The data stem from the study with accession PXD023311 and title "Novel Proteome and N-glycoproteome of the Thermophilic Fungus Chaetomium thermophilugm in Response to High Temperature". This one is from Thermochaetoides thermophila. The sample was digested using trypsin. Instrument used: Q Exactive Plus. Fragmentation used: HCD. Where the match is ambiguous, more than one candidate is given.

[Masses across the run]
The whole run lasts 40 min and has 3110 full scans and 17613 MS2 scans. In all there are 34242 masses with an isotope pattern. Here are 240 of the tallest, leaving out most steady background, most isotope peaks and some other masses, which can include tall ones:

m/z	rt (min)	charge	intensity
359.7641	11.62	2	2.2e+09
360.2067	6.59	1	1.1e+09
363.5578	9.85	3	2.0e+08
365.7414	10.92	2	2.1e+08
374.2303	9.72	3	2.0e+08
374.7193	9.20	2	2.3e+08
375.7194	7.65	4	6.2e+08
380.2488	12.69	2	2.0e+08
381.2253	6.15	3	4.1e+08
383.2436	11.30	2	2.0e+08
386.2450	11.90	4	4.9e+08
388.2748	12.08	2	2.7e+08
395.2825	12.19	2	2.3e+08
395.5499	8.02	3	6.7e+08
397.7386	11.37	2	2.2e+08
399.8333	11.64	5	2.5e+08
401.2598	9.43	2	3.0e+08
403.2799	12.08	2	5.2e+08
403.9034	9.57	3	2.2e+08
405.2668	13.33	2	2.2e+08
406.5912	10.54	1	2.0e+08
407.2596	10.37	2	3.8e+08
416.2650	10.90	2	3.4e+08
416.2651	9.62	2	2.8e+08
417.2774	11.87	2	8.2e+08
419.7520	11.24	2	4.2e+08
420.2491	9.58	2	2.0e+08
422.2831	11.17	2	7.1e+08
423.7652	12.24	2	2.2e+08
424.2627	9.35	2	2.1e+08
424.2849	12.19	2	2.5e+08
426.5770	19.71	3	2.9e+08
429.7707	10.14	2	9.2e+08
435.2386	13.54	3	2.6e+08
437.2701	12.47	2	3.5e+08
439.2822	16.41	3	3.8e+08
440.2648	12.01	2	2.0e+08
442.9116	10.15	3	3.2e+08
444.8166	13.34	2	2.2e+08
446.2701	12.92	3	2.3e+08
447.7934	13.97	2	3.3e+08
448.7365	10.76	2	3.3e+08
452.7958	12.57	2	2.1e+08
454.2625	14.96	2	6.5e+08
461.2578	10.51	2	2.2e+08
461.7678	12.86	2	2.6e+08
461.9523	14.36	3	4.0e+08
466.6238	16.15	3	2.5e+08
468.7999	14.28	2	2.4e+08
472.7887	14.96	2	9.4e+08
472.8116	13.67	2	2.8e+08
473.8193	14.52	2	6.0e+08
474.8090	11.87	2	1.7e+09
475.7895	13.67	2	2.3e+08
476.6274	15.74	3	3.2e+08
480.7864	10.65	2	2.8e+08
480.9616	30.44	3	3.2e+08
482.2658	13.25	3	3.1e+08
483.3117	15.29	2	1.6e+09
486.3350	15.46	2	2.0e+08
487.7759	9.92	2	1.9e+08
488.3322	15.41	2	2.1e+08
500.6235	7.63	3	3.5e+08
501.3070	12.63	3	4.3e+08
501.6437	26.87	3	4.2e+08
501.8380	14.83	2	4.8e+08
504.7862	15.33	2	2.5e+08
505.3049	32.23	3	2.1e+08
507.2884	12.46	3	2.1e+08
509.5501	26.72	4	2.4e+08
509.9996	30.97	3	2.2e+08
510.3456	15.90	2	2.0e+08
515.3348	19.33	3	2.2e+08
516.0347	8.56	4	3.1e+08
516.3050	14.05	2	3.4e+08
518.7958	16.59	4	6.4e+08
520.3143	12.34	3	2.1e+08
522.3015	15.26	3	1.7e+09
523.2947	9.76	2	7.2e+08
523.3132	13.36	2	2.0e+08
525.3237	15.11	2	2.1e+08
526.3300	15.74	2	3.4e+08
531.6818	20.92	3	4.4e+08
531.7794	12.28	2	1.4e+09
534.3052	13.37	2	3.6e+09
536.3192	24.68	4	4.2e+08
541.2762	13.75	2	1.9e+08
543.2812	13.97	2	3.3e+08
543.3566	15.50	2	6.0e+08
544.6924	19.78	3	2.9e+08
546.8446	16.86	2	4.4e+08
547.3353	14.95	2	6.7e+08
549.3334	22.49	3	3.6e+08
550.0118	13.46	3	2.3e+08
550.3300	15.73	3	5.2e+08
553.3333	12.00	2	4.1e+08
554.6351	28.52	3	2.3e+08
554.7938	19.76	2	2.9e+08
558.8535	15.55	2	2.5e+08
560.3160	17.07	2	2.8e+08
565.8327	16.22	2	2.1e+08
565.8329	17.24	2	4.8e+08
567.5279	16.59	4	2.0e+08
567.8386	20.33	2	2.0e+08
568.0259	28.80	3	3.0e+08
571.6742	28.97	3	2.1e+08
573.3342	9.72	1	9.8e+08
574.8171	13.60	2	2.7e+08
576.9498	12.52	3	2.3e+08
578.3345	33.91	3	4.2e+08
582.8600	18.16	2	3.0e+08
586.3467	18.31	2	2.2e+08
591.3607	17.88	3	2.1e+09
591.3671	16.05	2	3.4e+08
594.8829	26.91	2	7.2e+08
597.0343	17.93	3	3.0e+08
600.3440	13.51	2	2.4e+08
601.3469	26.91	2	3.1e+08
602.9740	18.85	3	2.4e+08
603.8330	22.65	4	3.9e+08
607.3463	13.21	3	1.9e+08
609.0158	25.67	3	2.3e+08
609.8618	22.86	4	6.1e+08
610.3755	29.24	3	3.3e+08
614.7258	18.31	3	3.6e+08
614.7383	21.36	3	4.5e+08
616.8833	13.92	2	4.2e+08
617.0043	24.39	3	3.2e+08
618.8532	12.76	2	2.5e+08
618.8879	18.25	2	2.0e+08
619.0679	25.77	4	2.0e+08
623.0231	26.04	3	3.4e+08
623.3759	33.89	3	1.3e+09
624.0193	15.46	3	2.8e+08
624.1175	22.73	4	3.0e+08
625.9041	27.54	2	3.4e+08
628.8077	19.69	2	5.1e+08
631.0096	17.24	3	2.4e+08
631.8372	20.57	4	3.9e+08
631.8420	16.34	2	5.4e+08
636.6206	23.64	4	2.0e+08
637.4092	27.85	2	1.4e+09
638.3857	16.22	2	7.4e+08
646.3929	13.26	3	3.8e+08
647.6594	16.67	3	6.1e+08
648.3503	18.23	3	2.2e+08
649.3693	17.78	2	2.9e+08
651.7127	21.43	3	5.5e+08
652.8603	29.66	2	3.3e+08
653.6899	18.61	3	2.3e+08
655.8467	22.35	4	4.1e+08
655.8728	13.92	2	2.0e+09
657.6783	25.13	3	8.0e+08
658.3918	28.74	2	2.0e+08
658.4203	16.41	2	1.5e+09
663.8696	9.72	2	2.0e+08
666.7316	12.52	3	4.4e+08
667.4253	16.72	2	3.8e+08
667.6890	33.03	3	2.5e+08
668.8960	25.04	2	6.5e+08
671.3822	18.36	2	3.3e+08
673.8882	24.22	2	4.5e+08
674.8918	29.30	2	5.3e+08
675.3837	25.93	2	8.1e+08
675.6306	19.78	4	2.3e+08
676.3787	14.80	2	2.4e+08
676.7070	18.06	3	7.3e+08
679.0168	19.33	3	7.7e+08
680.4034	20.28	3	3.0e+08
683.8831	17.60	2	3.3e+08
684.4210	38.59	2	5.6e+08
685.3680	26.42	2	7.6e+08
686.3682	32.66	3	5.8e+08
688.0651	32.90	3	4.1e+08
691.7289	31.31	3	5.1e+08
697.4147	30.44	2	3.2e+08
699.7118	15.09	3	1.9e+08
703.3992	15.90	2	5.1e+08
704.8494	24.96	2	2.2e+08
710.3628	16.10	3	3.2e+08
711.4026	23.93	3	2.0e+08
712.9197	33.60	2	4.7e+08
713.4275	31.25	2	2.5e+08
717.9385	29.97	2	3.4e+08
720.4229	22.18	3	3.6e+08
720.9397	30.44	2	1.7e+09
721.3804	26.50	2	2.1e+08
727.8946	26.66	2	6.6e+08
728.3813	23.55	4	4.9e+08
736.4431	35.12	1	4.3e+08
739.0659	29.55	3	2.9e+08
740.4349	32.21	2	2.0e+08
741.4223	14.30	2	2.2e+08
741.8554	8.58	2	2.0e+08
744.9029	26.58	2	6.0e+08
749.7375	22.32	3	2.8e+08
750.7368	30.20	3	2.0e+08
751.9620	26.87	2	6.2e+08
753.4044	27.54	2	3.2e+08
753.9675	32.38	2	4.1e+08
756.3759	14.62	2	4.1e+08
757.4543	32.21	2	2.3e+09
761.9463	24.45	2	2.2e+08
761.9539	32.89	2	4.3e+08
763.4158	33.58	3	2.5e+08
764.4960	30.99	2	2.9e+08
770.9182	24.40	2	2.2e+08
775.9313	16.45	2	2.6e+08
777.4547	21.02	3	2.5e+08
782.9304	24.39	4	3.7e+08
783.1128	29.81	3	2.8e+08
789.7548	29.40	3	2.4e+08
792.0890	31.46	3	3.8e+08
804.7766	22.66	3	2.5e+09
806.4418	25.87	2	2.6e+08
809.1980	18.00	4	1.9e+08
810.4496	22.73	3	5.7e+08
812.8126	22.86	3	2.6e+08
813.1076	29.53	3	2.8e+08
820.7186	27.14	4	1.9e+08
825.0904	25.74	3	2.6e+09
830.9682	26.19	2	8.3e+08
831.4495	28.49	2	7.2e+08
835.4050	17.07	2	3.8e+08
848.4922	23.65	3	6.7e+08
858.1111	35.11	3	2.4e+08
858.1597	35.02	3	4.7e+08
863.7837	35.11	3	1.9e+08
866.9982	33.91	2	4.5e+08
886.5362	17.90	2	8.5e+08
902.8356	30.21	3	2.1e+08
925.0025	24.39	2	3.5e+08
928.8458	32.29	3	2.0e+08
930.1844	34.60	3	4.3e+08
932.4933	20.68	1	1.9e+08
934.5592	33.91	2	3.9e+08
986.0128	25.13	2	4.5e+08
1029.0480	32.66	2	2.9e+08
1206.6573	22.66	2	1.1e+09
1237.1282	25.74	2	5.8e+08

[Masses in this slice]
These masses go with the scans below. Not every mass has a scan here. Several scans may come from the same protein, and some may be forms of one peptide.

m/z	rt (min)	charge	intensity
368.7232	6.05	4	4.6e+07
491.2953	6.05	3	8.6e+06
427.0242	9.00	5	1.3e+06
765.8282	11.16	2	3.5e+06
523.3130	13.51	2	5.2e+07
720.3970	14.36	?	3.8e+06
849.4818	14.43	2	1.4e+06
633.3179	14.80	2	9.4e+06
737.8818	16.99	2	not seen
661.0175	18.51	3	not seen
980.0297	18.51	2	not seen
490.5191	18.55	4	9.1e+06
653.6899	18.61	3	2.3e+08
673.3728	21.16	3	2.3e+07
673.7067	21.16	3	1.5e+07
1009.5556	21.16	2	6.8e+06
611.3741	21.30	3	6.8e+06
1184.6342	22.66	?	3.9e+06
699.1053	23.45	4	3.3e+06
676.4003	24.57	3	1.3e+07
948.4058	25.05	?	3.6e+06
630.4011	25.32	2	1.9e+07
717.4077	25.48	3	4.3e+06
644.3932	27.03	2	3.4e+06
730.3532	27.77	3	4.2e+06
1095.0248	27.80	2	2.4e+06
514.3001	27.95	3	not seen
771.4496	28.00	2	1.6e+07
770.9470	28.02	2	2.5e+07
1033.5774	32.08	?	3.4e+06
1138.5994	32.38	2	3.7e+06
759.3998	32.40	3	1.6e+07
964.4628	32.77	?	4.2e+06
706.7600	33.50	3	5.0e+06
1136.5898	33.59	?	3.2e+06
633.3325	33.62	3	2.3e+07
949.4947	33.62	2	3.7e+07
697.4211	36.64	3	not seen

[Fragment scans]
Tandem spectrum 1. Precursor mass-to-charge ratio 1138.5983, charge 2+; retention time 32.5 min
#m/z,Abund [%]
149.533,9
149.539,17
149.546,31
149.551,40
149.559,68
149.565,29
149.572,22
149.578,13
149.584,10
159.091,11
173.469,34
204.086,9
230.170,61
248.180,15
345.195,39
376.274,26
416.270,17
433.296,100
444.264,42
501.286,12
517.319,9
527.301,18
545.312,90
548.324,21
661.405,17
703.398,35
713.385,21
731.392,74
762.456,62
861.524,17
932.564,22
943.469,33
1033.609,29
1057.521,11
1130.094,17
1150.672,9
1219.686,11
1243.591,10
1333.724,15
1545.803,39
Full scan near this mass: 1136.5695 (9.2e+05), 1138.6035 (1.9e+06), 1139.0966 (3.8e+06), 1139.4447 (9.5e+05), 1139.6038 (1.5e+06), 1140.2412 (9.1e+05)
Peak identities:
y1 +K(tmt) 376.274
y2 +G 433.296
y3 +D 548.324
y4 +I 661.405
y5 +T 762.456
y6 +V 861.524
y7 +A 932.564
y8 +T 1033.609
y9 +W 1219.686
y10 +N 1333.724
y12 +PD 1545.803
b1 +(tmt)-D 345.195
b2 +V 444.264
b3 +T 545.312
b4 +W 731.392
b6 +PD 943.469
b7 +N 1057.521
b8 +W 1243.591
b3-H2O 527.301
b4-H2O 713.385
a2 416.270
a3 517.319
a4 703.398
p-NH3++ 1130.094
imm W 159.091
tag ion 230.170
Potential peptides:
#1 (tmt)-DVTWPDNWTAVTIDGK(tmt) (confidence 99%)
Protein: Methionine aminopeptidase (CTHT_0017810, G0S2M9, Chaetomium thermophilum)

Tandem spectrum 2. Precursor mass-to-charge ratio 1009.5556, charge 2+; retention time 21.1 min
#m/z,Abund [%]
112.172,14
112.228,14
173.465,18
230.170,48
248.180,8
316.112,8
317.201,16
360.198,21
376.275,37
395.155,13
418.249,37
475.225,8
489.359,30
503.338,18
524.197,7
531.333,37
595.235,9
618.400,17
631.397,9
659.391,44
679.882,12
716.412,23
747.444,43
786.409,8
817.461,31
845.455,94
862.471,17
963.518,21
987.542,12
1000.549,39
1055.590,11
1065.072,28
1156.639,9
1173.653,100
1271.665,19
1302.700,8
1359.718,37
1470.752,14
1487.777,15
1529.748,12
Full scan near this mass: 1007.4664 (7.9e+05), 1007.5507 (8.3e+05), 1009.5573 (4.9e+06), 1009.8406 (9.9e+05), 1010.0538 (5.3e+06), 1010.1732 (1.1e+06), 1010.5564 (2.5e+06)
Peak identities:
y1 +K(tmt) 376.275
y2 +L 489.359
y3 +E 618.400
y4 +E 747.444
y5 +D 862.471
y6 +T 963.518
y8 +PL 1173.653
y9 +E 1302.700
y10 +G 1359.718
y11 +Q 1487.777
b1 +(tmt)-S 317.201
b2 +T 418.249
b3 +I 531.333
b4 +Q 659.391
b5 +G 716.412
b6 +E 845.455
b8 +PL 1055.590
b9 +T 1156.639
b10 +D 1271.665
b12 +EE 1529.748
y11-NH3 1470.752
a3 503.338
a4 631.397
a6 817.461
p-H2O++ 1000.549
tag ion 230.170
Potential peptides:
#1 (tmt)-STIQGEPLTDEELK(tmt) (confidence 99%)
Protein: Phosphoketolase-like protein (CTHT_0017250, G0S2H5, Chaetomium thermophilum)

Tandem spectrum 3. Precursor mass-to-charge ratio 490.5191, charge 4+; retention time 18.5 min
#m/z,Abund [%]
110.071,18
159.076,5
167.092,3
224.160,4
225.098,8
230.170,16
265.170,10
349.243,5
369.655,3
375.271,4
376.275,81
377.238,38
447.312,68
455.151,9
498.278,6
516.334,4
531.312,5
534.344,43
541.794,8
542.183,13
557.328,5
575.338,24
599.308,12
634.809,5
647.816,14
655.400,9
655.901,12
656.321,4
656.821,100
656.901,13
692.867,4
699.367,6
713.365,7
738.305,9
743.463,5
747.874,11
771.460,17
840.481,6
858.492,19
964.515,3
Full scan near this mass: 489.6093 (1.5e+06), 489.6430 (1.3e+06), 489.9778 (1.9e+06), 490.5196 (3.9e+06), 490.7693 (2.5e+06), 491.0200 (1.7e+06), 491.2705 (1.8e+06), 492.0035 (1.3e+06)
Peak identities:
y1 +K(tmt) 376.275
y2 +A 447.312
y2++ 224.160
y3 +S 534.344
y7 964.515
y11++ 692.867
b1 +(tmt)-F 377.238
b3 +PT 575.338
b5 +PV 771.460
b6 +S 858.492
b7++ +H 498.278
b8++ +S 541.794
b9++ +D 599.308
b10++ +D 656.821
b11++ +L 713.365
y3-H2O 516.334
b3-H2O 557.328
b6-H2O 840.481
b10-H2O++ 647.816
b12-H2O++ 747.874
a1 349.243
a5 743.463
internal SA 159.076
internal SH 225.098
internal HSDD 455.151
imm H 110.071
tag ion 230.170
Potential peptides:
#1 (tmt)-FPTPVSHSDDLSAK(tmt) (confidence 99%)
Protein: Ribosomal protein (CTHT_0023560, G0S4Z9, Chaetomium thermophilum)

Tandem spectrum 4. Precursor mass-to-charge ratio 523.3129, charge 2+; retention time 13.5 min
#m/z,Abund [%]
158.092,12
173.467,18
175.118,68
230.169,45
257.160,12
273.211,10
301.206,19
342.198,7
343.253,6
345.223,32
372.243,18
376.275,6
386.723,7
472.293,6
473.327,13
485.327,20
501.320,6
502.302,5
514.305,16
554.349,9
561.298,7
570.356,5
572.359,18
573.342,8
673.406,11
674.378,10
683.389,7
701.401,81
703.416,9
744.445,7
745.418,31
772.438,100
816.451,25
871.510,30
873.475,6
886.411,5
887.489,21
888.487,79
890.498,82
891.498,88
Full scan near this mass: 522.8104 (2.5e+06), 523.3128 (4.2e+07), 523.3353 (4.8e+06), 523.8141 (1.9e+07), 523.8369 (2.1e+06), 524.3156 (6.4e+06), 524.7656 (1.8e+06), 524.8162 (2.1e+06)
Peak identities:
y1 +R 175.118
y3 +AV 345.223
y5 +SE 561.298
y6 +L 674.378
y7 +A 745.418
b1 +(tmt)-A 301.206
b2 +A 372.243
b3 +L 485.327
b4 +S 572.359
b5 +E 701.401
b6 +A 772.438
b7 +V 871.510
y1-NH3 158.092
y2-NH3 257.160
b4-H2O 554.349
b5-H2O 683.389
a1 273.211
a5 673.406
a6 744.445
p-H2O++ 514.305
tag ion 230.169
Potential peptides:
#1 (tmt)-AALSEAVR (confidence 99%)
Protein: Uncharacterized protein (CTHT_0018780, G0S2X0, Chaetomium thermophilum)

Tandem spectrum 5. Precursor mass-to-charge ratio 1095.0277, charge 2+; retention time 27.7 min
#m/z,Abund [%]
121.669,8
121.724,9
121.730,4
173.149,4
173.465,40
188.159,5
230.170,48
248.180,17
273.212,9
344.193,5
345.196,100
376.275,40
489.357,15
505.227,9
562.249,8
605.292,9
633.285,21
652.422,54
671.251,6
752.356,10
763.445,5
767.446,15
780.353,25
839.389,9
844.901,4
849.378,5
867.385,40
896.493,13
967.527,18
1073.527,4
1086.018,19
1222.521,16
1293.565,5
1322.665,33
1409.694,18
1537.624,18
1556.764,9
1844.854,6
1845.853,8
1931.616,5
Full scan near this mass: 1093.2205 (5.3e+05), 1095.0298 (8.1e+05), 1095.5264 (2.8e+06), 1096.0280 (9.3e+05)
Peak identities:
y1 +K(tmt) 376.275
y2 +L 489.357
y3 +Y 652.422
y4 +D 767.446
y5 +E 896.493
y6 +A 967.527
y9 +PEE 1322.665
y10 +S 1409.694
y11 +F 1556.764
y14 +C(cam)GA 1844.854
b1 +(tmt)-N(deam) 345.196
b2 +C(cam) 505.227
b3 +G 562.249
b4 +A 633.285
b5 +F 780.353
b6 +S 867.385
b9 +PEE 1222.521
b10 +A 1293.565
b12 +ED 1537.624
b6-H2O 849.378
a4 605.292
a5 752.356
a6 839.389
p-H2O++ 1086.018
internal PEEAED 671.251
tag ion 230.170
y14 isotope 1845.853
Potential peptides:
#1 (tmt)-N(deam)C(cam)GAFSPEEAEDYLK(tmt) (confidence 99%)
Protein: ATP citrate synthase (CTHT_0015950, G0S246, Chaetomium thermophilum)

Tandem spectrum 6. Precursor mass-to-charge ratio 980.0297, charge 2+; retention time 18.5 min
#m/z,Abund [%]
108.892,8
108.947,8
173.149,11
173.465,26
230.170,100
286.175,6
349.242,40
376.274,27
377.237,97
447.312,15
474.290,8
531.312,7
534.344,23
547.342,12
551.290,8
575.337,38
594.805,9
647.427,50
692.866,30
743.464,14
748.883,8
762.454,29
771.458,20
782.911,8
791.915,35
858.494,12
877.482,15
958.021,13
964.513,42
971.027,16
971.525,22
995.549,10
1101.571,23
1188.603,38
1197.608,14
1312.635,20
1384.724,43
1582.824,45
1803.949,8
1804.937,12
Same neutral mass as scan 3, in a different charge state and at about the same time. The peaks in common include that scan's b3, b5, b6, y1, y2, y3, y7 and y11++.
Peak identities:
y1 +K(tmt) 376.274
y2 +A 447.312
y3 +S 534.344
y4 +L 647.427
y5 +D 762.454
y6 +D 877.482
y7 +S 964.513
y8 +H 1101.571
y8++ 551.290
y9 +S 1188.603
y9++ 594.805
y11 +PV 1384.724
y11++ 692.866
y13 +PT 1582.824
y13++ 791.915
b1 +(tmt)-F 377.237
b2 +P 474.290
b3 +T 575.337
b5 +PV 771.458
b6 +S 858.494
b7 +H 995.549
b9 +SD 1197.608
b10 +D 1312.635
y13-H2O++ 782.911
a1 349.242
a3 547.342
a5 743.464
p-H2O++ 971.027
p-NH3++ 971.525
tag ion 230.170
Potential peptides:
#1 (tmt)-FPTPVSHSDDLSAK(tmt) (confidence 99%)
Protein: Ribosomal protein (CTHT_0023560, G0S4Z9, Chaetomium thermophilum)

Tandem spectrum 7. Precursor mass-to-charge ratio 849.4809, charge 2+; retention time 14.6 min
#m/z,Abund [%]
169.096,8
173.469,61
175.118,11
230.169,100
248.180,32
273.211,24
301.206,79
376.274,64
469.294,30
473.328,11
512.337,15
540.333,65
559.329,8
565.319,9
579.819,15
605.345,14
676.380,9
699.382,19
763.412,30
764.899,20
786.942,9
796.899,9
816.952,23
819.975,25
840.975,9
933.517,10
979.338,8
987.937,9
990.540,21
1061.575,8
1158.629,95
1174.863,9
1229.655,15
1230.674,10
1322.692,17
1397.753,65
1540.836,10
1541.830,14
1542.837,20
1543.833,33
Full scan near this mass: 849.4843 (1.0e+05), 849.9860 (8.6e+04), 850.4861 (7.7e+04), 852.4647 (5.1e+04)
Peak identities:
y1 +K(tmt) 376.274
y3 +ND 605.345
y4 +A 676.380
y5 +S 763.412
y7 +GL 933.517
y8 +G 990.540
y9 +A 1061.575
y10 +P 1158.629
y10++ 579.819
y11 +A 1229.655
y13 +PA 1397.753
y13++ 699.382
b1 +(tmt)-A 301.206
b3 +PA 469.294
b4 +A 540.333
b13 1322.692
a1 273.211
a4 512.337
p-NH3++ 840.975
internal PA 169.096
tag ion 230.169
Potential peptides:
#1 (tmt)-APAAPAGGLSANDK(tmt) (confidence 99%)
Protein: ATP citrate synthase (CTHT_0015950, G0S246, Chaetomium thermophilum)

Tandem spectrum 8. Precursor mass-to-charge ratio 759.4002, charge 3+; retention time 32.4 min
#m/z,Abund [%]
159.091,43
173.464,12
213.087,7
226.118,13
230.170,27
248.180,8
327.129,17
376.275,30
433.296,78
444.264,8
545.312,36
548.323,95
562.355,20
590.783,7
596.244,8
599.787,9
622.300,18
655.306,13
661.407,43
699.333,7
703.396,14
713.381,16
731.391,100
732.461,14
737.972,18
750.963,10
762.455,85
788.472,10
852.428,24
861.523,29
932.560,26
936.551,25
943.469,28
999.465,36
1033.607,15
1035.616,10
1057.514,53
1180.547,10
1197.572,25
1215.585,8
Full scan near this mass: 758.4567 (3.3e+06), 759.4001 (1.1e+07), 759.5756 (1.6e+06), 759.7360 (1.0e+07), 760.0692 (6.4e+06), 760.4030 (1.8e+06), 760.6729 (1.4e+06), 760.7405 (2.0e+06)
Same neutral mass as scan 1, in a different charge state and at about the same time. Recurring here: scan 1's y1, y2, y3, y4, y5, y6, y7 and y8.
Peak identities:
y1 +K(tmt) 376.275
y2 +G 433.296
y3 +D 548.323
y4 +I 661.407
y5 +T 762.455
y6 +V 861.523
y7 +A 932.560
y8 +T 1033.607
b2 +(tmt)-DV 444.264
b3 +T 545.312
b4 +W 731.391
b6 +PD 943.469
b7 +N 1057.514
b4-H2O 713.381
a4 703.396
internal PD 213.087
internal PDN 327.129
imm W 159.091
tag ion 230.170
Potential peptides:
#1 (tmt)-DVTWPDNWTAVTIDGK(tmt) (confidence 99%)
Protein: Methionine aminopeptidase (CTHT_0017810, G0S2M9, Chaetomium thermophilum)

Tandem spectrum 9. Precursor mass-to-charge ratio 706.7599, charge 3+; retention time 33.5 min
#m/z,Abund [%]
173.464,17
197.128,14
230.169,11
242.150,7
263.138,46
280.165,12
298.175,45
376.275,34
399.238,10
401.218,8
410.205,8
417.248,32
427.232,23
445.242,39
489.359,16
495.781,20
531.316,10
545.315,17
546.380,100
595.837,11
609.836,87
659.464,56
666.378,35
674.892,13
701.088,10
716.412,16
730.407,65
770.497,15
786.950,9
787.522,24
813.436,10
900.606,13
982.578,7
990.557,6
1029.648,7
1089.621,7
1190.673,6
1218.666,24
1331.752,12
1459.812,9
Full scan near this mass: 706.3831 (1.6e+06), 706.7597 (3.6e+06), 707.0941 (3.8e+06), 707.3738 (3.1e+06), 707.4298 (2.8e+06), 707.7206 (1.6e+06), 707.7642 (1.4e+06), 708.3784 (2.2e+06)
Peak identities:
y1 +K(tmt) 376.275
y2 +L 489.359
y3 +G 546.380
y4 +I 659.464
y5 +Q 787.522
y6 +L 900.606
y7 +E 1029.648
b6 990.557
b6++ 495.781
b7 +V 1089.621
b7++ 545.315
b8 +E 1218.666
b8++ 609.836
b9 +L 1331.752
b9++ 666.378
b10 +Q 1459.812
b10++ 730.407
b11++ +I 786.950
y5-NH3 770.497
b2-NH3++ 242.150
a8 1190.673
p-NH3+++ 701.088
tag ion 230.169
Potential peptides:
#1 (tmt)-RNFLETVELQIGLK(tmt) (confidence 99%)
Protein: Ribosomal protein (CTHT_0023560, G0S4Z9, Chaetomium thermophilum)

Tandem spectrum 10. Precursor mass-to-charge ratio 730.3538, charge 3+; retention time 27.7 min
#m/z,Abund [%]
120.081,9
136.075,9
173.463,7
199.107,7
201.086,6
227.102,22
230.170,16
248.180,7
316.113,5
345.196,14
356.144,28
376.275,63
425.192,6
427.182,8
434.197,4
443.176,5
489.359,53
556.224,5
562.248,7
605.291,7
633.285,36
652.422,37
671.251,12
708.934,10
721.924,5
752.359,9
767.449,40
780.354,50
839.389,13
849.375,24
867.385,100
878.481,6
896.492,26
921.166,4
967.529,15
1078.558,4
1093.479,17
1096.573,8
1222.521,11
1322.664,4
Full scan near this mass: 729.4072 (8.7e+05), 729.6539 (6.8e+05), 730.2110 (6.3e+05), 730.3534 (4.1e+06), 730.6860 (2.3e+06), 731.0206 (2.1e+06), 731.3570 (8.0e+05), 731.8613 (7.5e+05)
The same neutral mass as scan 5, in a different charge state and at about the same time. Shared peaks include scan 5's b9, y1, y2, y3, y4, y5, y6 and y9.
Peak identities:
y1 +K(tmt) 376.275
y2 +L 489.359
y3 +Y 652.422
y4 +D 767.449
y5 +E 896.492
y6 +A 967.529
y7 +E 1096.573
y9 +PE 1322.664
b1 +(tmt)-N(deam) 345.196
b3 +C(cam)G 562.248
b4 +A 633.285
b5 +F 780.354
b6 +S 867.385
b8 +PE 1093.479
b9 +E 1222.521
y5-H2O 878.481
y7-H2O 1078.558
b6-H2O 849.375
a4 605.291
a5 752.359
a6 839.389
internal PE-CO 199.107
internal EA 201.086
internal PE 227.102
internal AED 316.113
internal PEE 356.144
internal PEEA 427.182
internal SPEE 443.176
internal PEEAE 556.224
internal PEEAED 671.251
imm F 120.081
imm Y 136.075
tag ion 230.170
Potential peptides:
#1 (tmt)-N(deam)C(cam)GAFSPEEAEDYLK(tmt) (confidence 99%)
Protein: ATP citrate synthase (CTHT_0015950, G0S246, Chaetomium thermophilum)

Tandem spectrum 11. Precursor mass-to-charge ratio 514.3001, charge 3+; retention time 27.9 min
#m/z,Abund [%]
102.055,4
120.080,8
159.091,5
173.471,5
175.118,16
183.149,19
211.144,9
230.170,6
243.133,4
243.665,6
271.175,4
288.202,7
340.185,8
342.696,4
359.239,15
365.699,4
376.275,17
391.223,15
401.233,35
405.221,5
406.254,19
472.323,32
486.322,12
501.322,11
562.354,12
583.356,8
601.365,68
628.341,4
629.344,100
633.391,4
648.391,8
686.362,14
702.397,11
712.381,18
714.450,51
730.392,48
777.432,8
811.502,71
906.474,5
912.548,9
Peak identities:
y1 +R 175.118
y2 +I 288.202
y3 +A 359.239
y4 +L 472.323
y5 +E 601.365
y6 +L 714.450
y7 +P 811.502
y7++ 406.254
y8 +T 912.548
b2 +(tmt)-GN 401.233
b4 +ID 629.344
b5 +T 730.392
y2-NH3 271.175
y5-H2O 583.356
b5-H2O 712.381
a3 486.322
a5 702.397
internal PL-CO 183.149
internal PL 211.144
internal LE 243.133
internal PLE 340.185
imm E 102.055
tag ion 230.170
Potential peptides:
#1 (tmt)-GNIDTPLELAIR (confidence 99%)
Protein: Phosphoketolase-like protein (CTHT_0017250, G0S2H5, Chaetomium thermophilum)

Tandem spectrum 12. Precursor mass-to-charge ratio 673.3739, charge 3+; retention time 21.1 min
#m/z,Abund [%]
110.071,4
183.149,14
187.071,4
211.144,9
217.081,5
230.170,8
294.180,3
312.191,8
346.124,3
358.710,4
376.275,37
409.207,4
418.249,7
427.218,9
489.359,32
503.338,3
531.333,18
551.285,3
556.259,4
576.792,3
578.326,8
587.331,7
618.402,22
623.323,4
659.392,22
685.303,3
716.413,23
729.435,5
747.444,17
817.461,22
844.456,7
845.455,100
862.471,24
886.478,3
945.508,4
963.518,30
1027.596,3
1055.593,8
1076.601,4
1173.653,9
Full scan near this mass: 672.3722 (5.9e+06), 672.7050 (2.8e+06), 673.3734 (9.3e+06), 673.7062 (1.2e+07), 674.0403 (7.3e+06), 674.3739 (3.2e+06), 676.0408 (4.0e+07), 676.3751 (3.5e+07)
Same neutral mass as scan 2, in a different charge state and at about the same time. Shared peaks include scan 2's b8, y1, y2, y3, y4, y5, y6 and y8.
Peak identities:
y1 +K(tmt) 376.275
y2 +L 489.359
y3 +E 618.402
y4 +E 747.444
y5 +D 862.471
y6 +T 963.518
y7 +L 1076.601
y8 +P 1173.653
y8++ 587.331
b2 +(tmt)-ST 418.249
b3 +I 531.333
b4 +Q 659.392
b5 +G 716.413
b6 +E 845.455
b8 +PL 1055.593
y4-H2O 729.435
y5-H2O 844.456
y6-H2O 945.508
y8-H2O++ 578.326
a3 503.338
a6 817.461
a8 1027.596
internal PL-CO 183.149
internal GE 187.071
internal PL 211.144
internal TD 217.081
internal PLT-H2O 294.180
internal PLT 312.191
internal TDE 346.124
internal PLTD 427.218
internal PLTDE 556.259
internal PLTDEE 685.303
tag ion 230.170
Potential peptides:
#1 (tmt)-STIQGEPLTDEELK(tmt) (confidence 99%)
Protein: Phosphoketolase-like protein (CTHT_0017250, G0S2H5, Chaetomium thermophilum)

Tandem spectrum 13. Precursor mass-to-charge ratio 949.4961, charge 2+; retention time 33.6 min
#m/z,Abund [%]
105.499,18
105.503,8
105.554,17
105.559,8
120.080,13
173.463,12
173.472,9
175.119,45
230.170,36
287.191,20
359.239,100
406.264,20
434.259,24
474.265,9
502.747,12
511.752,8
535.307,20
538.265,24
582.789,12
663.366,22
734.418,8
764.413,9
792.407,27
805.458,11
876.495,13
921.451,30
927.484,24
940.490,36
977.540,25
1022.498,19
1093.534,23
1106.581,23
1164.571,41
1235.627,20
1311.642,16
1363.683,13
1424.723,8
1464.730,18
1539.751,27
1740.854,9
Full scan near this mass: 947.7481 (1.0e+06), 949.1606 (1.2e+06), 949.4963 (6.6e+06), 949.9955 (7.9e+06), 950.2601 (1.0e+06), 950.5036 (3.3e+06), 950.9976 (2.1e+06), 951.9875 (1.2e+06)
Peak identities:
y1 +R 175.119
y3 +AL 359.239
y4 +D 474.265
y6 +FL 734.418
y7 +A 805.458
y8 +A 876.495
y9 +T 977.540
y10 +E 1106.581
y11 +E 1235.627
y12 +Q 1363.683
y13 +T 1464.730
b1 +(tmt)-G 287.191
b2 +F 434.259
b3 +T 535.307
b4 +Q 663.366
b5 +E 792.407
b6 +E 921.451
b7 +T 1022.498
b8 +A 1093.534
b9 +A 1164.571
b10 +F 1311.642
b11 +L 1424.723
b12 +D 1539.751
a2 406.264
a5 764.413
p-H2O++ 940.490
imm F 120.080
tag ion 230.170
Potential peptides:
#1 (tmt)-GFTQEETAAFLDALR (confidence 99%)
Protein: Uncharacterized protein (CTHT_0018780, G0S2X0, Chaetomium thermophilum)

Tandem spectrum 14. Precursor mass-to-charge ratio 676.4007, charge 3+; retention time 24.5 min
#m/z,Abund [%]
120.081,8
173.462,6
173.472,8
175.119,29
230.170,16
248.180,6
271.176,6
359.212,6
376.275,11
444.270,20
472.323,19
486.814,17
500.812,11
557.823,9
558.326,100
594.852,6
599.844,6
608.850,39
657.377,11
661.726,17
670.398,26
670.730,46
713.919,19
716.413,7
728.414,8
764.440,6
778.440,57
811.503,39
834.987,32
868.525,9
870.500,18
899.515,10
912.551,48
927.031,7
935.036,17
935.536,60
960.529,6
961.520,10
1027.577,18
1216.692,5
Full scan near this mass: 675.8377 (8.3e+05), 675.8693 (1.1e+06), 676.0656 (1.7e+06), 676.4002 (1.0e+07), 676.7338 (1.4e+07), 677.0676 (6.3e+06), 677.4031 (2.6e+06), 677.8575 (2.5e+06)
Against scan 11, the neutral mass is about 486.30 Da heavier. The peaks in common include scan 11's y1, y4, y7 and y8. Shifted by that mass: that scan's b5 to 1216.692 (b7 here).
Peak identities:
y1 +R 175.119
y4 +LAI 472.323
y7 +PLE 811.503
y8 +T 912.551
y9 +D 1027.577
b1 +(tmt)-E 359.212
b4++ +K(tmt)GN 444.270
b5++ +I 500.812
b6++ +D 558.326
b7 +T 1216.692
b7++ 608.850
b8++ +P 657.377
b9++ +L 713.919
b10++ +E 778.440
b11++ +L 834.987
b12++ +A 870.500
y2-NH3 271.176
b7-H2O++ 599.844
p-H2O+++ 670.398
p-NH3+++ 670.730
tag ion 230.170
Potential peptides:
#1 (tmt)-EK(tmt)GNIDTPLELAIR (confidence 99%)
Protein: Phosphoketolase-like protein (CTHT_0017250, G0S2H5, Chaetomium thermophilum)

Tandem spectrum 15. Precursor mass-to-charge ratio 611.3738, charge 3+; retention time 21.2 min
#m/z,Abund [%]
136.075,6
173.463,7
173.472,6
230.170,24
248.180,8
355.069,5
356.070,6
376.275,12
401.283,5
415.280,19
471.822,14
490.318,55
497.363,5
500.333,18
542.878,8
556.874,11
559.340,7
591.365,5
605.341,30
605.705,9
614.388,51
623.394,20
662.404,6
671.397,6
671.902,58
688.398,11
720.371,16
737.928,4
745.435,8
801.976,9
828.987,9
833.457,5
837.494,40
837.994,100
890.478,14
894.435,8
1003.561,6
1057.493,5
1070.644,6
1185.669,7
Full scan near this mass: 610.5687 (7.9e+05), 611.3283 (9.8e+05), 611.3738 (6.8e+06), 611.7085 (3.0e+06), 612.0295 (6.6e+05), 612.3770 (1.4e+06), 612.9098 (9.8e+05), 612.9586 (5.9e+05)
Peak identities:
y1 +K(tmt) 376.275
y3 +GG 490.318
y4 +N(deam) 605.341
y5 +D 720.371
y6 +L 833.457
y7 +G 890.478
y8 +L 1003.561
y10++ +K(tmt)E 745.435
b3++ +(tmt)-LK(tmt)E 415.280
b4++ +L 471.822
b5++ +G 500.333
b6++ +L 556.874
b7++ +D 614.388
b8++ +N(deam) 671.902
tag ion 230.170
Potential peptides:
#1 (tmt)-LK(tmt)ELGLDN(deam)GGK(tmt) (confidence 99%)
Protein: Adenylyltransferase and sulfurtransferase uba4 (uba4, G0SC54, Chaetomium thermophilum)

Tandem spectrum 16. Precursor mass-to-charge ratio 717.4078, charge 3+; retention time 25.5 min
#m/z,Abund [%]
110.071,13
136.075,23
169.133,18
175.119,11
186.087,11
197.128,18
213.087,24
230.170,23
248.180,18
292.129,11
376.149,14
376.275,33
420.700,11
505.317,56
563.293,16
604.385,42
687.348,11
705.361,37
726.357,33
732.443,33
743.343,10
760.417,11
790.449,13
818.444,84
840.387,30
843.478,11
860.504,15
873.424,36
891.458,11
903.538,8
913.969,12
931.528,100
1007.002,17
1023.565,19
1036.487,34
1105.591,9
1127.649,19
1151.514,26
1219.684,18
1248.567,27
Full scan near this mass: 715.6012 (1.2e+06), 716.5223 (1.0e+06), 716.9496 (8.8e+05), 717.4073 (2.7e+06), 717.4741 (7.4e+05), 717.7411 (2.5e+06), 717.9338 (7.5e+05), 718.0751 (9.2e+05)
Peak identities:
y1 +K(tmt) 376.275
y2 +E 505.317
y3 +V 604.385
y4 +Q 732.443
y5 +Q 860.504
y6 +Y 1023.565
y8 +PV 1219.684
b5 705.361
b6 +L 818.444
b7 +L 931.528
b9 +PV 1127.649
y5-NH3 843.478
b5-H2O 687.348
a6 790.449
a7 903.538
internal PV-CO 169.133
internal PV 197.128
internal YQ 292.129
imm Y 136.075
tag ion 230.170
Potential peptides:
#1 (tmt)-GTSETLLPVYQQVEK(tmt) (confidence 99%)
Protein: ATP citrate synthase (CTHT_0015950, G0S246, Chaetomium thermophilum)

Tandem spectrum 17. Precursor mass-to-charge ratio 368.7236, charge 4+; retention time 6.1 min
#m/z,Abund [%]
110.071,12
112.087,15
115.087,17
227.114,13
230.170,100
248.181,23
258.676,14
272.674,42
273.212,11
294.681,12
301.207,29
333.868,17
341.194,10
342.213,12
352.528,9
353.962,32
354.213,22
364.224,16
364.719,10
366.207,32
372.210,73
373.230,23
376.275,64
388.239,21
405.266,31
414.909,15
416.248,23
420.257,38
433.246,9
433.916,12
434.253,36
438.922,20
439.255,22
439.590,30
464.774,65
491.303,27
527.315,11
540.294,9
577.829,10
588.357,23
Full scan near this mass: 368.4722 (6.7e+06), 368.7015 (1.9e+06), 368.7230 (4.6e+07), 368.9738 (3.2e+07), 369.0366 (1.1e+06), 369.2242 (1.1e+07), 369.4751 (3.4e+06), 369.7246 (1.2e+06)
Peak identities:
y1 +K(tmt) 376.275
y2 +D 491.303
y3 +P 588.357
y3++ 294.681
y5++ +SR 416.248
y6++ +P 464.774
b1 +(tmt)-A 301.207
b2 +S 388.239
b3++ +R 272.674
b5++ +PS 364.719
b8+++ +RPD 366.207
y8-NH3++ 577.829
b3-NH3 527.315
b6-NH3++ 434.253
b8-NH3++ 540.294
a1 273.212
p-H2O++++ 364.224
internal SRP 341.194
imm R-NH3 112.087
tag ion 230.170
Potential peptides:
#1 (tmt)-ASRPSRPDK(tmt) (confidence 99%)
Protein: Ribosomal protein L15 (CTHT_0002100, G0RZ88, Chaetomium thermophilum)

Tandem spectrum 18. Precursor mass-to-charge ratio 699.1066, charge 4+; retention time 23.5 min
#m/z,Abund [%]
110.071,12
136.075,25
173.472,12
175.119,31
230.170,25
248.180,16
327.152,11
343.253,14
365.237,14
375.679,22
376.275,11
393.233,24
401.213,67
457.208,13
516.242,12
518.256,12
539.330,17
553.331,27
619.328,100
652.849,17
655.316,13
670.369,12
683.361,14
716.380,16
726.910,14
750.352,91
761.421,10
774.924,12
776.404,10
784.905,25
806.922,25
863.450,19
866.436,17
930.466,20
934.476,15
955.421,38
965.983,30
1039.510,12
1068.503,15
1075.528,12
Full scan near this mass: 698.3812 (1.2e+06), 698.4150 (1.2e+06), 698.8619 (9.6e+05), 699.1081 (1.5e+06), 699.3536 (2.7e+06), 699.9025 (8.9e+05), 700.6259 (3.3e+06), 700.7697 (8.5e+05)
Peak identities:
y1 +R 175.119
y4 +DID 518.256
y5 +H 655.316
y8 +GDQ 955.421
y9 +L 1068.503
b1 +(tmt)-L 343.253
b8++ 553.331
b10++ +M(ox)S 670.369
b11++ +I 726.910
b12++ +C(cam) 806.922
imm H 110.071
tag ion 230.170
Potential peptides:
#1 (tmt)-LPTVPRPN(deam)M(ox)SIC(cam)ILGDQHDIDR (confidence 80%)
Protein: Ribosomal protein (CTHT_0023560, G0S4Z9, Chaetomium thermophilum), if the peptide is right

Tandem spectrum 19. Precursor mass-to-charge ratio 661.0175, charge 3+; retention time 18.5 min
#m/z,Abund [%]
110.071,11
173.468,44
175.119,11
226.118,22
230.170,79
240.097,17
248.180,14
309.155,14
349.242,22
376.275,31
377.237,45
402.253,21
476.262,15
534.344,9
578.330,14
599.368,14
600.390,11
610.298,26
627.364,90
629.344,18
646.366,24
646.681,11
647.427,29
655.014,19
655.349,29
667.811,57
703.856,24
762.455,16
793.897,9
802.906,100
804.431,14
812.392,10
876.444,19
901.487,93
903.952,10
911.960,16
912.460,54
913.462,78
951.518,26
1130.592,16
Peak identities:
y1 +K(tmt) 376.275
y3 +SA 534.344
y4 +L 647.427
y5 +D 762.455
y11++ 703.856
y13++ +PT 802.906
b1 +(tmt)-F 377.237
b9++ 610.298
b10++ +D 667.811
y13-H2O++ 793.897
a1 349.242
p-H2O+++ 655.014
imm H 110.071
tag ion 230.170
p-H2O+++ isotope 655.349
Potential peptides:
#1 (tmt)-FPTPVSHSDDLSAK(tmt), carrying a sodium ion in place of a proton (+21.982 Da) at an undetermined site (confidence 40%)
Protein: Ribosomal protein (CTHT_0023560, G0S4Z9, Chaetomium thermophilum), if the peptide is right

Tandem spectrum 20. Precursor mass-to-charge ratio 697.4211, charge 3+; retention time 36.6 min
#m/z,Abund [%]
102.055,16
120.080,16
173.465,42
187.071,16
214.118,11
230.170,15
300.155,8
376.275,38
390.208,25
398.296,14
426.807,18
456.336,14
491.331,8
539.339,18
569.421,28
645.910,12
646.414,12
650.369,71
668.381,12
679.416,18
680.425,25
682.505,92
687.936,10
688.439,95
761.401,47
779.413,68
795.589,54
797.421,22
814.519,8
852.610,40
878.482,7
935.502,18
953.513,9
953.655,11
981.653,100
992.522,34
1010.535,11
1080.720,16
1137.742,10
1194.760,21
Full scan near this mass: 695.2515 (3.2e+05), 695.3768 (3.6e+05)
Peak identities:
y1 +K(tmt) 376.275
y2 +Y 539.339
y3 +E 668.381
y4 +E 797.421
y6 +GV 953.513
y7 +G 1010.535
b2 +(tmt)-IL 456.336
b3 +L 569.421
b4 +L 682.505
b5 +L 795.589
b6 +G 852.610
b7 +E 981.653
b8 +V 1080.720
b9 +G 1137.742
b10 +G 1194.760
y3-H2O 650.369
y4-H2O 779.413
y4-H2O++ 390.208
y5-H2O 878.482
y6-H2O 935.502
y7-H2O 992.522
a7 953.655
internal GE 187.071
internal VGG 214.118
internal LGE 300.155
imm E 102.055
tag ion 230.170
Potential peptides:
#1 (tmt)-ILLLLGEVGGVEEYK(tmt) (confidence 99%)
Protein: ATP citrate synthase (CTHT_0015950, G0S246, Chaetomium thermophilum)

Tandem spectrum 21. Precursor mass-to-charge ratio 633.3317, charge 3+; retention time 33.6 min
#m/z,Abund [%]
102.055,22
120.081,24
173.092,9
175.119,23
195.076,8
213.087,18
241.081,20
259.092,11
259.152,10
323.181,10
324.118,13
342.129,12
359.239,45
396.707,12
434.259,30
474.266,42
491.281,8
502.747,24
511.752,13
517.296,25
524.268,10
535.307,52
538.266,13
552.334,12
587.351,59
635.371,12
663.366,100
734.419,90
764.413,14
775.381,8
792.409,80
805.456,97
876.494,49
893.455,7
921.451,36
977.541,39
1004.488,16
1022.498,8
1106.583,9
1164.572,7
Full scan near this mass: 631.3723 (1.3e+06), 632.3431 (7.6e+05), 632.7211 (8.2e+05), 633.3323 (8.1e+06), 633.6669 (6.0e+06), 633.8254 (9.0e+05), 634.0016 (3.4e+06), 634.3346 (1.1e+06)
Same neutral mass as scan 13, in a different charge state and at about the same time. The peaks in common include that scan's y1, y3, y4, y6, y7, y8, y9 and y10.
Peak identities:
y1 +R 175.119
y3 +AL 359.239
y4 +D 474.266
y5 +L 587.351
y6 +F 734.419
y7 +A 805.456
y8 +A 876.494
y9 +T 977.541
y10 +E 1106.583
b2 +(tmt)-GF 434.259
b3 +T 535.307
b4 +Q 663.366
b5 +E 792.409
b6 +E 921.451
b7 +T 1022.498
b9 +AA 1164.572
b3-H2O 517.296
b5-NH3 775.381
b7-H2O 1004.488
a4 635.371
a5 764.413
a6 893.455
internal TA 173.092
internal EE-H2O 241.081
internal EE 259.092
imm E 102.055
imm F 120.081
Potential peptides:
#1 (tmt)-GFTQEETAAFLDALR (confidence 99%)
Protein: Uncharacterized protein (CTHT_0018780, G0S2X0, Chaetomium thermophilum)

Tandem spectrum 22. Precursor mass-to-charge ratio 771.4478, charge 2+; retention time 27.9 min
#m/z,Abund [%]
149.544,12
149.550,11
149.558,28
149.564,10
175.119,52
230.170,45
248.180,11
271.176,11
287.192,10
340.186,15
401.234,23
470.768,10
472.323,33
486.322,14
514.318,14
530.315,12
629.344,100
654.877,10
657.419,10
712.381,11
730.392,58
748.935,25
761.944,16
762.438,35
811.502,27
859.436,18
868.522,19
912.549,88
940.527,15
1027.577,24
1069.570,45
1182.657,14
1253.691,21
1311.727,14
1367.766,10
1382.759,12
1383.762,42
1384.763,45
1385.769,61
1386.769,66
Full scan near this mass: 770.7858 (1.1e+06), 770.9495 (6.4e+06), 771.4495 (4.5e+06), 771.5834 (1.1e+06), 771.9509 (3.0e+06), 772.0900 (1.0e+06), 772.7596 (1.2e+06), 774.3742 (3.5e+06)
Peak identities:
y1 +R 175.119
y4 +LAI 472.323
y7 +PLE 811.502
y8 +T 912.549
y9 +D 1027.577
b1 +(tmt)-G 287.192
b2 +N 401.234
b3 +I 514.318
b4 +D 629.344
b5 +T 730.392
b7 +PL 940.527
b8 +E 1069.570
b9 +L 1182.657
b10 +A 1253.691
y2-NH3 271.176
b5-H2O 712.381
a3 486.322
p-H2O++ 761.944
p-NH3++ 762.438
internal PLE 340.186
tag ion 230.170
Potential peptides:
#1 (tmt)-GNIDTPLELAIR isolated at M+1 (confidence 99%)
Protein: Phosphoketolase-like protein (CTHT_0017250, G0S2H5, Chaetomium thermophilum)

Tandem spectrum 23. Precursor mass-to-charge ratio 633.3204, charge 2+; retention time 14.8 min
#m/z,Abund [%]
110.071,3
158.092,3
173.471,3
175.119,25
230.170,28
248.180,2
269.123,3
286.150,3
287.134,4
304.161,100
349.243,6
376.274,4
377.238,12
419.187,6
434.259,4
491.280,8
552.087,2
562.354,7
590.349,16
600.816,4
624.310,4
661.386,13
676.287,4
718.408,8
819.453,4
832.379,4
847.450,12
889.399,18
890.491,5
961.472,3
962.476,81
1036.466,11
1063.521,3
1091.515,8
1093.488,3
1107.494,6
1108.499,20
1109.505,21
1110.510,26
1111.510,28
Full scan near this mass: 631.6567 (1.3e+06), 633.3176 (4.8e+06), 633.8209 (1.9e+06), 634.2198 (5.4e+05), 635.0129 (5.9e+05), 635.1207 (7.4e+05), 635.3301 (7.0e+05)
Peak identities:
y1 +R 175.119
y2 +E 304.161
y3 +D 419.187
y6 +AGE 676.287
y8 +GV 832.379
y9 +G 889.399
b1 +(tmt)-F 377.238
b2 +G 434.259
b3 +G 491.280
b4 +V 590.349
b5 +A 661.386
b6 +G 718.408
b7 +E 847.450
b8 +D 962.476
b9 +E 1091.515
y1-NH3 158.092
y2-H2O 286.150
y2-NH3 287.134
a1 349.243
a4 562.354
a7 819.453
a9 1063.521
p-H2O++ 624.310
tag ion 230.170
Potential peptides:
#1 (tmt)-FGGVAGEDER (confidence 99%)
Protein: Uncharacterized protein (CTHT_0018780, G0S2X0, Chaetomium thermophilum)

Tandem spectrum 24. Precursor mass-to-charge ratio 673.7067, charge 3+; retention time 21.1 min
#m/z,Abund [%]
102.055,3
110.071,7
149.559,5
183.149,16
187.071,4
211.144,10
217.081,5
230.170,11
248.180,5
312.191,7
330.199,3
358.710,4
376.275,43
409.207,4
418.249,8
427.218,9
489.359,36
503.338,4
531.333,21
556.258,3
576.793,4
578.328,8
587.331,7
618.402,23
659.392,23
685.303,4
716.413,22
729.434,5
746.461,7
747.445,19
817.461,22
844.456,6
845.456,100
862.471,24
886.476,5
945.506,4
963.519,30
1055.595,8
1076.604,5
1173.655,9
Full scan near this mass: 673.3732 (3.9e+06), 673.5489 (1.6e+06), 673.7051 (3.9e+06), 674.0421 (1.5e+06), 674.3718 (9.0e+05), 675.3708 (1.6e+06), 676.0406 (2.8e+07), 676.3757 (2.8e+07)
Peak identities:
y1 +K(tmt) 376.275
y2 +L 489.359
y3 +E 618.402
y4 +E 747.445
y5 +D 862.471
y6 +T 963.519
y7 +L 1076.604
y8 +P 1173.655
y8++ 587.331
b2 +(tmt)-ST 418.249
b3 +I 531.333
b4 +Q 659.392
b5 +G 716.413
b6 +E 845.456
b8 +PL 1055.595
y4-H2O 729.434
y5-H2O 844.456
y6-H2O 945.506
y8-H2O++ 578.328
a3 503.338
a6 817.461
internal PL-CO 183.149
internal GE 187.071
internal PL 211.144
internal TD 217.081
internal PLT 312.191
internal PLTD 427.218
internal PLTDE 556.258
internal PLTDEE 685.303
imm E 102.055
tag ion 230.170
Potential peptides:
#1 (tmt)-STIQGEPLTDEELK(tmt) isolated at M+1 (confidence 99%)
Protein: Phosphoketolase-like protein (CTHT_0017250, G0S2H5, Chaetomium thermophilum)

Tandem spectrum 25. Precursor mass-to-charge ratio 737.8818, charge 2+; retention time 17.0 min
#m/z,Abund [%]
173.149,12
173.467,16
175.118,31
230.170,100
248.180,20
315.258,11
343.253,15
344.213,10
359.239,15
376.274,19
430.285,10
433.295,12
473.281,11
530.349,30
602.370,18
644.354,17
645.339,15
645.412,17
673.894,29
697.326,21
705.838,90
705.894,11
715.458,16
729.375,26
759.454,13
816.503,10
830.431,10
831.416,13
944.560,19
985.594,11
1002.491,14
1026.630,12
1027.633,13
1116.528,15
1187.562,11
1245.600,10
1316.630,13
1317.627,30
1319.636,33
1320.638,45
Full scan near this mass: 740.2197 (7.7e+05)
Peak identities:
y1 +R 175.118
y3 +AL 359.239
y4 +N 473.281
y7 +WGN(deam) 831.416
b1 +(tmt)-N 344.213
b4 +QTA 644.354
b5 +W 830.431
b7 +GN(deam) 1002.491
b8 +N 1116.528
b9 +A 1187.562
p-NH3++ 729.375
tag ion 230.170
Potential peptides:
#1 (tmt)-NQTAWGN(deam)NALR (confidence 80%)
#2 (tmt)-NQ(deam)TAWGNNALR (confidence 10%)
#3 (tmt)-NQTAWGNN(deam)ALR (confidence 5%)
Protein: sphingolipid C(9)-methyltransferase (CTHT_0071450, G0SFN1, Chaetomium thermophilum)

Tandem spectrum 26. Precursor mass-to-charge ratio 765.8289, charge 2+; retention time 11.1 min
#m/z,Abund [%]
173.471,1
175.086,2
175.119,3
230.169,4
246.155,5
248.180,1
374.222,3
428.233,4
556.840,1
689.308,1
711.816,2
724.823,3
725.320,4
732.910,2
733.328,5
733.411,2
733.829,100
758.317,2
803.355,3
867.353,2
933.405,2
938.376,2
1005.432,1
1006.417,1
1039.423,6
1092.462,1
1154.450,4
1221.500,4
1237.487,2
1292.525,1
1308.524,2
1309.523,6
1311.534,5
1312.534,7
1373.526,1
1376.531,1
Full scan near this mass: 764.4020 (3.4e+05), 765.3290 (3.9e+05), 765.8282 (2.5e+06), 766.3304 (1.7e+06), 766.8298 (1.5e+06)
Peak identities: no ion series assigned
Potential peptides: not identified

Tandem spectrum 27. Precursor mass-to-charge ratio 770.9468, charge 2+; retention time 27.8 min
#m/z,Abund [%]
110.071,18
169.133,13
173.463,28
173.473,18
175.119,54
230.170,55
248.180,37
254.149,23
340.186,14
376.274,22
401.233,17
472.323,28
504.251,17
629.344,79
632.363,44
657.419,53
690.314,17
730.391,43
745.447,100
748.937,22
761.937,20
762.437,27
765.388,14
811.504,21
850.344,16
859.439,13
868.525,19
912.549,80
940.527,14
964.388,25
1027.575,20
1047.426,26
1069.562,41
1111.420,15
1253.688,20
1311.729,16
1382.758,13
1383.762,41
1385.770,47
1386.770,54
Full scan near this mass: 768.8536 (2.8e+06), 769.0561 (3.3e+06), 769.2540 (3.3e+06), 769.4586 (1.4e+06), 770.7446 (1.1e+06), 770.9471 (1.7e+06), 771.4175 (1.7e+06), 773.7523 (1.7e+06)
The same neutral mass as scan 11, at another charge and at about the same time. Shared peaks include scan 11's b2, b4, b5, y1, y4, y7 and y8.
Peak identities:
y1 +R 175.119
y4 +LAI 472.323
y7 +PLE 811.504
y8 +T 912.549
y9 +D 1027.575
b2 +(tmt)-GN 401.233
b4 +ID 629.344
b5 +T 730.391
b7 +PL 940.527
b8 +E 1069.562
b10 +LA 1253.688
p-H2O++ 761.937
p-NH3++ 762.437
internal PLE 340.186
tag ion 230.170
Potential peptides:
#1 (tmt)-GNIDTPLELAIR (confidence 99%)
Protein: Phosphoketolase-like protein (CTHT_0017250, G0S2H5, Chaetomium thermophilum)

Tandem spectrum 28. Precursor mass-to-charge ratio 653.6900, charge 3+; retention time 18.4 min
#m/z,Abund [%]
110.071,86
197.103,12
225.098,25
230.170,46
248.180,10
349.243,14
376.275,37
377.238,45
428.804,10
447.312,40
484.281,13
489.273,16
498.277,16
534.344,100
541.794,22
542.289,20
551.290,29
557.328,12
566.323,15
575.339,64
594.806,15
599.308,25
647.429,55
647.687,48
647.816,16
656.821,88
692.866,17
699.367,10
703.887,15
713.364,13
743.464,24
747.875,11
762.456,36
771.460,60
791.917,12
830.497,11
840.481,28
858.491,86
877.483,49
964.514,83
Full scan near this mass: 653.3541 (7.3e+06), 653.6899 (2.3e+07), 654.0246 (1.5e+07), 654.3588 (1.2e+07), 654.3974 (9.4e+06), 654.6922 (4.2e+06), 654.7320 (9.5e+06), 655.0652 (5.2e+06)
Same neutral mass as scan 3, in a different charge state and at about the same time. The peaks in common include that scan's b9++, b10++, b11++, y1, y2, y3, y7 and y11++.
Peak identities:
y1 +K(tmt) 376.275
y2 +A 447.312
y3 +S 534.344
y4 +L 647.429
y5 +D 762.456
y6 +D 877.483
y7 +S 964.514
y8++ +H 551.290
y9++ +S 594.806
y11++ +PV 692.866
y13++ +PT 791.917
b1 +(tmt)-F 377.238
b3 +PT 575.339
b5 +PV 771.460
b6 +S 858.491
b7++ +H 498.277
b8++ +S 541.794
b9++ +D 599.308
b10++ +D 656.821
b11++ +L 713.364
y8-H2O++ 542.289
b3-H2O 557.328
b6-H2O 840.481
b7-H2O++ 489.273
b10-H2O++ 647.816
b12-H2O++ 747.875
a1 349.243
a5 743.464
a6 830.497
p-H2O+++ 647.687
internal SH-CO 197.103
internal SH 225.098
imm H 110.071
tag ion 230.170
Potential peptides:
#1 (tmt)-FPTPVSHSDDLSAK(tmt) (confidence 99%)
Protein: Ribosomal protein (CTHT_0023560, G0S4Z9, Chaetomium thermophilum)

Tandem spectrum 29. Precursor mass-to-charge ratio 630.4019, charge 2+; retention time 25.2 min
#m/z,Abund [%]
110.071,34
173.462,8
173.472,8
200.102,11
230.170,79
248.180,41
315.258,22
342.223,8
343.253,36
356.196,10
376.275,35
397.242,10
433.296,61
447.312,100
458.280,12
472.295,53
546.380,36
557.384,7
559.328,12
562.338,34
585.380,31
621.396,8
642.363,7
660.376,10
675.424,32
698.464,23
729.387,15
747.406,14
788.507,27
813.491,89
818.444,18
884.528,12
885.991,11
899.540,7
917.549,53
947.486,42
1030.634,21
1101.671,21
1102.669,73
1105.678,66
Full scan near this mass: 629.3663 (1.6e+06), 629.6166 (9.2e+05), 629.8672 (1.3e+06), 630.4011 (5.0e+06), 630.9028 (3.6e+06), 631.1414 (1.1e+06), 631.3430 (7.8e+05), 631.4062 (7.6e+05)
Peak identities:
y1 +K(tmt) 376.275
y2 +A 447.312
y3 +D 562.338
y4 +L 675.424
y5 +I 788.507
y6 +E 917.549
b1 +(tmt)-I 343.253
b2 +E 472.295
b3 +I 585.380
b4 +L 698.464
b5 +D 813.491
b6 +A 884.528
y6-H2O 899.540
a1 315.258
a3 557.384
p-H2O++ 621.396
tag ion 230.170
Potential peptides:
#1 (tmt)-IEILDAK(tmt) (confidence 99%)
Protein: Methionine aminopeptidase (CTHT_0017810, G0S2M9, Chaetomium thermophilum)

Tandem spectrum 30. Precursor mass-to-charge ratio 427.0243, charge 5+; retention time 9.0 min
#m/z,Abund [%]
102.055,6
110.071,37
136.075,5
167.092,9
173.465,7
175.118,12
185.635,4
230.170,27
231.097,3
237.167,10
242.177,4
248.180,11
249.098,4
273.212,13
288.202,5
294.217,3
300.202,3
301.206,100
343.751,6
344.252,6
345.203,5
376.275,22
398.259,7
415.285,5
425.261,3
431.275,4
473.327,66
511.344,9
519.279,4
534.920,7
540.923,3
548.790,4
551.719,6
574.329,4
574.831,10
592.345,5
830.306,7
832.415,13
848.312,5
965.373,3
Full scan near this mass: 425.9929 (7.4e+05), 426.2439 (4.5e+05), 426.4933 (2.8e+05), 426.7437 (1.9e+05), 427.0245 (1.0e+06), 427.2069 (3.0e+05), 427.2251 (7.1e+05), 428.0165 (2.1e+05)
Peak identities:
y1 +K(tmt) 376.275
y2 +P 473.327
y2++ 237.167
y6++ 548.790
y10+++ 540.923
b1 +(tmt)-A 301.206
b2 +P 398.259
b3 +I 511.344
a1 273.212
imm E 102.055
imm H 110.071
imm Y 136.075
tag ion 230.170
Potential peptides:
#1 (tmt)-APIEEEHEHYH(cam)PK(tmt) (confidence 30%)
#2 (tmt)-APIEEEHEH(cam)YHPK(tmt) (confidence 25%)
#3 (tmt)-APIEEEHE(cam)HYHPK(tmt) (confidence 10%)
Protein: NADH-ubiquinone oxidoreductase-like protein (CTHT_0016630, G0S2B3, Chaetomium thermophilum), if the peptide is right

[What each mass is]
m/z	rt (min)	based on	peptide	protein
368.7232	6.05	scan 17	(tmt)-ASRPSRPDK(tmt)	Ribosomal protein L15 (G0RZ88)
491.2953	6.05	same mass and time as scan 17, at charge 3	(tmt)-ASRPSRPDK(tmt)	Ribosomal protein L15 (G0RZ88)
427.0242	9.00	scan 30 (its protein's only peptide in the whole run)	(tmt)-APIEEEHEHYH(cam)PK(tmt) (only a guess)	NADH-ubiquinone oxidoreductase-like protein (G0S2B3), if the peptide is right (rests on one peptide)
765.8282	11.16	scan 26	unknown	-
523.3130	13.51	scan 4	(tmt)-AALSEAVR	Uncharacterized protein (G0S2X0)
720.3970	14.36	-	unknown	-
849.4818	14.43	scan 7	(tmt)-APAAPAGGLSANDK(tmt)	ATP citrate synthase (G0S246)
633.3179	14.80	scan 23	(tmt)-FGGVAGEDER	Uncharacterized protein (G0S2X0)
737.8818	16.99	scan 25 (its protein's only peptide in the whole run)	(tmt)-NQTAWGN(deam)NALR (site uncertain)	sphingolipid C(9)-methyltransferase (G0SFN1) (rests on one peptide)
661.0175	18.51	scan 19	(tmt)-FPTPVSHSDDLSAK(tmt), carrying a sodium ion in place of a proton (+21.982 Da) at an undetermined site (only a guess)	Ribosomal protein (G0S4Z9), if the peptide is right
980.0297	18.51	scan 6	(tmt)-FPTPVSHSDDLSAK(tmt)	Ribosomal protein (G0S4Z9)
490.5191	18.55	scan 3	(tmt)-FPTPVSHSDDLSAK(tmt)	Ribosomal protein (G0S4Z9)
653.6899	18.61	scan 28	(tmt)-FPTPVSHSDDLSAK(tmt)	Ribosomal protein (G0S4Z9)
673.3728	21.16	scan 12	(tmt)-STIQGEPLTDEELK(tmt)	Phosphoketolase-like protein (G0S2H5)
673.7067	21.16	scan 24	(tmt)-STIQGEPLTDEELK(tmt) isolated at M+1	Phosphoketolase-like protein (G0S2H5)
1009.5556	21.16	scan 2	(tmt)-STIQGEPLTDEELK(tmt)	Phosphoketolase-like protein (G0S2H5)
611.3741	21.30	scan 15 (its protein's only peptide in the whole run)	(tmt)-LK(tmt)ELGLDN(deam)GGK(tmt)	uba4 (rests on one peptide)
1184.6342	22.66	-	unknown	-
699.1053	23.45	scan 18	(tmt)-LPTVPRPN(deam)M(ox)SIC(cam)ILGDQHDIDR (uncertain)	Ribosomal protein (G0S4Z9), if the peptide is right
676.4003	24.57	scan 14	(tmt)-EK(tmt)GNIDTPLELAIR	Phosphoketolase-like protein (G0S2H5)
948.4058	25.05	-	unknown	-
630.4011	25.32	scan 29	(tmt)-IEILDAK(tmt)	Methionine aminopeptidase (G0S2M9)
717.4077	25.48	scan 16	(tmt)-GTSETLLPVYQQVEK(tmt)	ATP citrate synthase (G0S246)
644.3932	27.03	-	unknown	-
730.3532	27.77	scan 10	(tmt)-N(deam)C(cam)GAFSPEEAEDYLK(tmt)	ATP citrate synthase (G0S246)
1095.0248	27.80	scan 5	(tmt)-N(deam)C(cam)GAFSPEEAEDYLK(tmt)	ATP citrate synthase (G0S246)
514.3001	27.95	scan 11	(tmt)-GNIDTPLELAIR	Phosphoketolase-like protein (G0S2H5)
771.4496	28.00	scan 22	(tmt)-GNIDTPLELAIR isolated at M+1	Phosphoketolase-like protein (G0S2H5)
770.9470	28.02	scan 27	(tmt)-GNIDTPLELAIR	Phosphoketolase-like protein (G0S2H5)
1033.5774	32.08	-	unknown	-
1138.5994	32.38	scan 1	(tmt)-DVTWPDNWTAVTIDGK(tmt)	Methionine aminopeptidase (G0S2M9)
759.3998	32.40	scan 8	(tmt)-DVTWPDNWTAVTIDGK(tmt)	Methionine aminopeptidase (G0S2M9)
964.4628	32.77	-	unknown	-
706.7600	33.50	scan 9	(tmt)-RNFLETVELQIGLK(tmt)	Ribosomal protein (G0S4Z9)
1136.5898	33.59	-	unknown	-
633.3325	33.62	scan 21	(tmt)-GFTQEETAAFLDALR	Uncharacterized protein (G0S2X0)
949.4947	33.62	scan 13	(tmt)-GFTQEETAAFLDALR	Uncharacterized protein (G0S2X0)
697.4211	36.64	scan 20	(tmt)-ILLLLGEVGGVEEYK(tmt)	ATP citrate synthase (G0S246)

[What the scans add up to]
- Scans 1, 8 and 29: 2 peptides of Methionine aminopeptidase (CTHT_0017810, G0S2M9, Chaetomium thermophilum). These scans cover residues 79-85 and 291-306 of its 352 residues.
- Scans 2, 11, 12, 14, 22, 24 and 27: 3 peptides of Phosphoketolase-like protein (CTHT_0017250, G0S2H5, Chaetomium thermophilum). These scans cover residues 21-34 and 739-752 of its 829 residues.
- Scans 3, 6, 9 and 28: 2 peptides of Ribosomal protein (CTHT_0023560, G0S4Z9, Chaetomium thermophilum). These scans cover residues 26-39 and 134-147 of its 217 residues. Scans 18 and 19 may belong here too.
- Scans 4, 13, 21 and 23: 3 peptides of Uncharacterized protein (CTHT_0018780, G0S2X0, Chaetomium thermophilum). These scans cover residues 112-121, 148-162 and 290-297 of its 485 residues.
- Scans 5, 7, 10, 16 and 20: 4 peptides of ATP citrate synthase (CTHT_0015950, G0S246, Chaetomium thermophilum). These scans cover residues 5-18, 89-103, 257-271 and 584-598 of its 659 residues.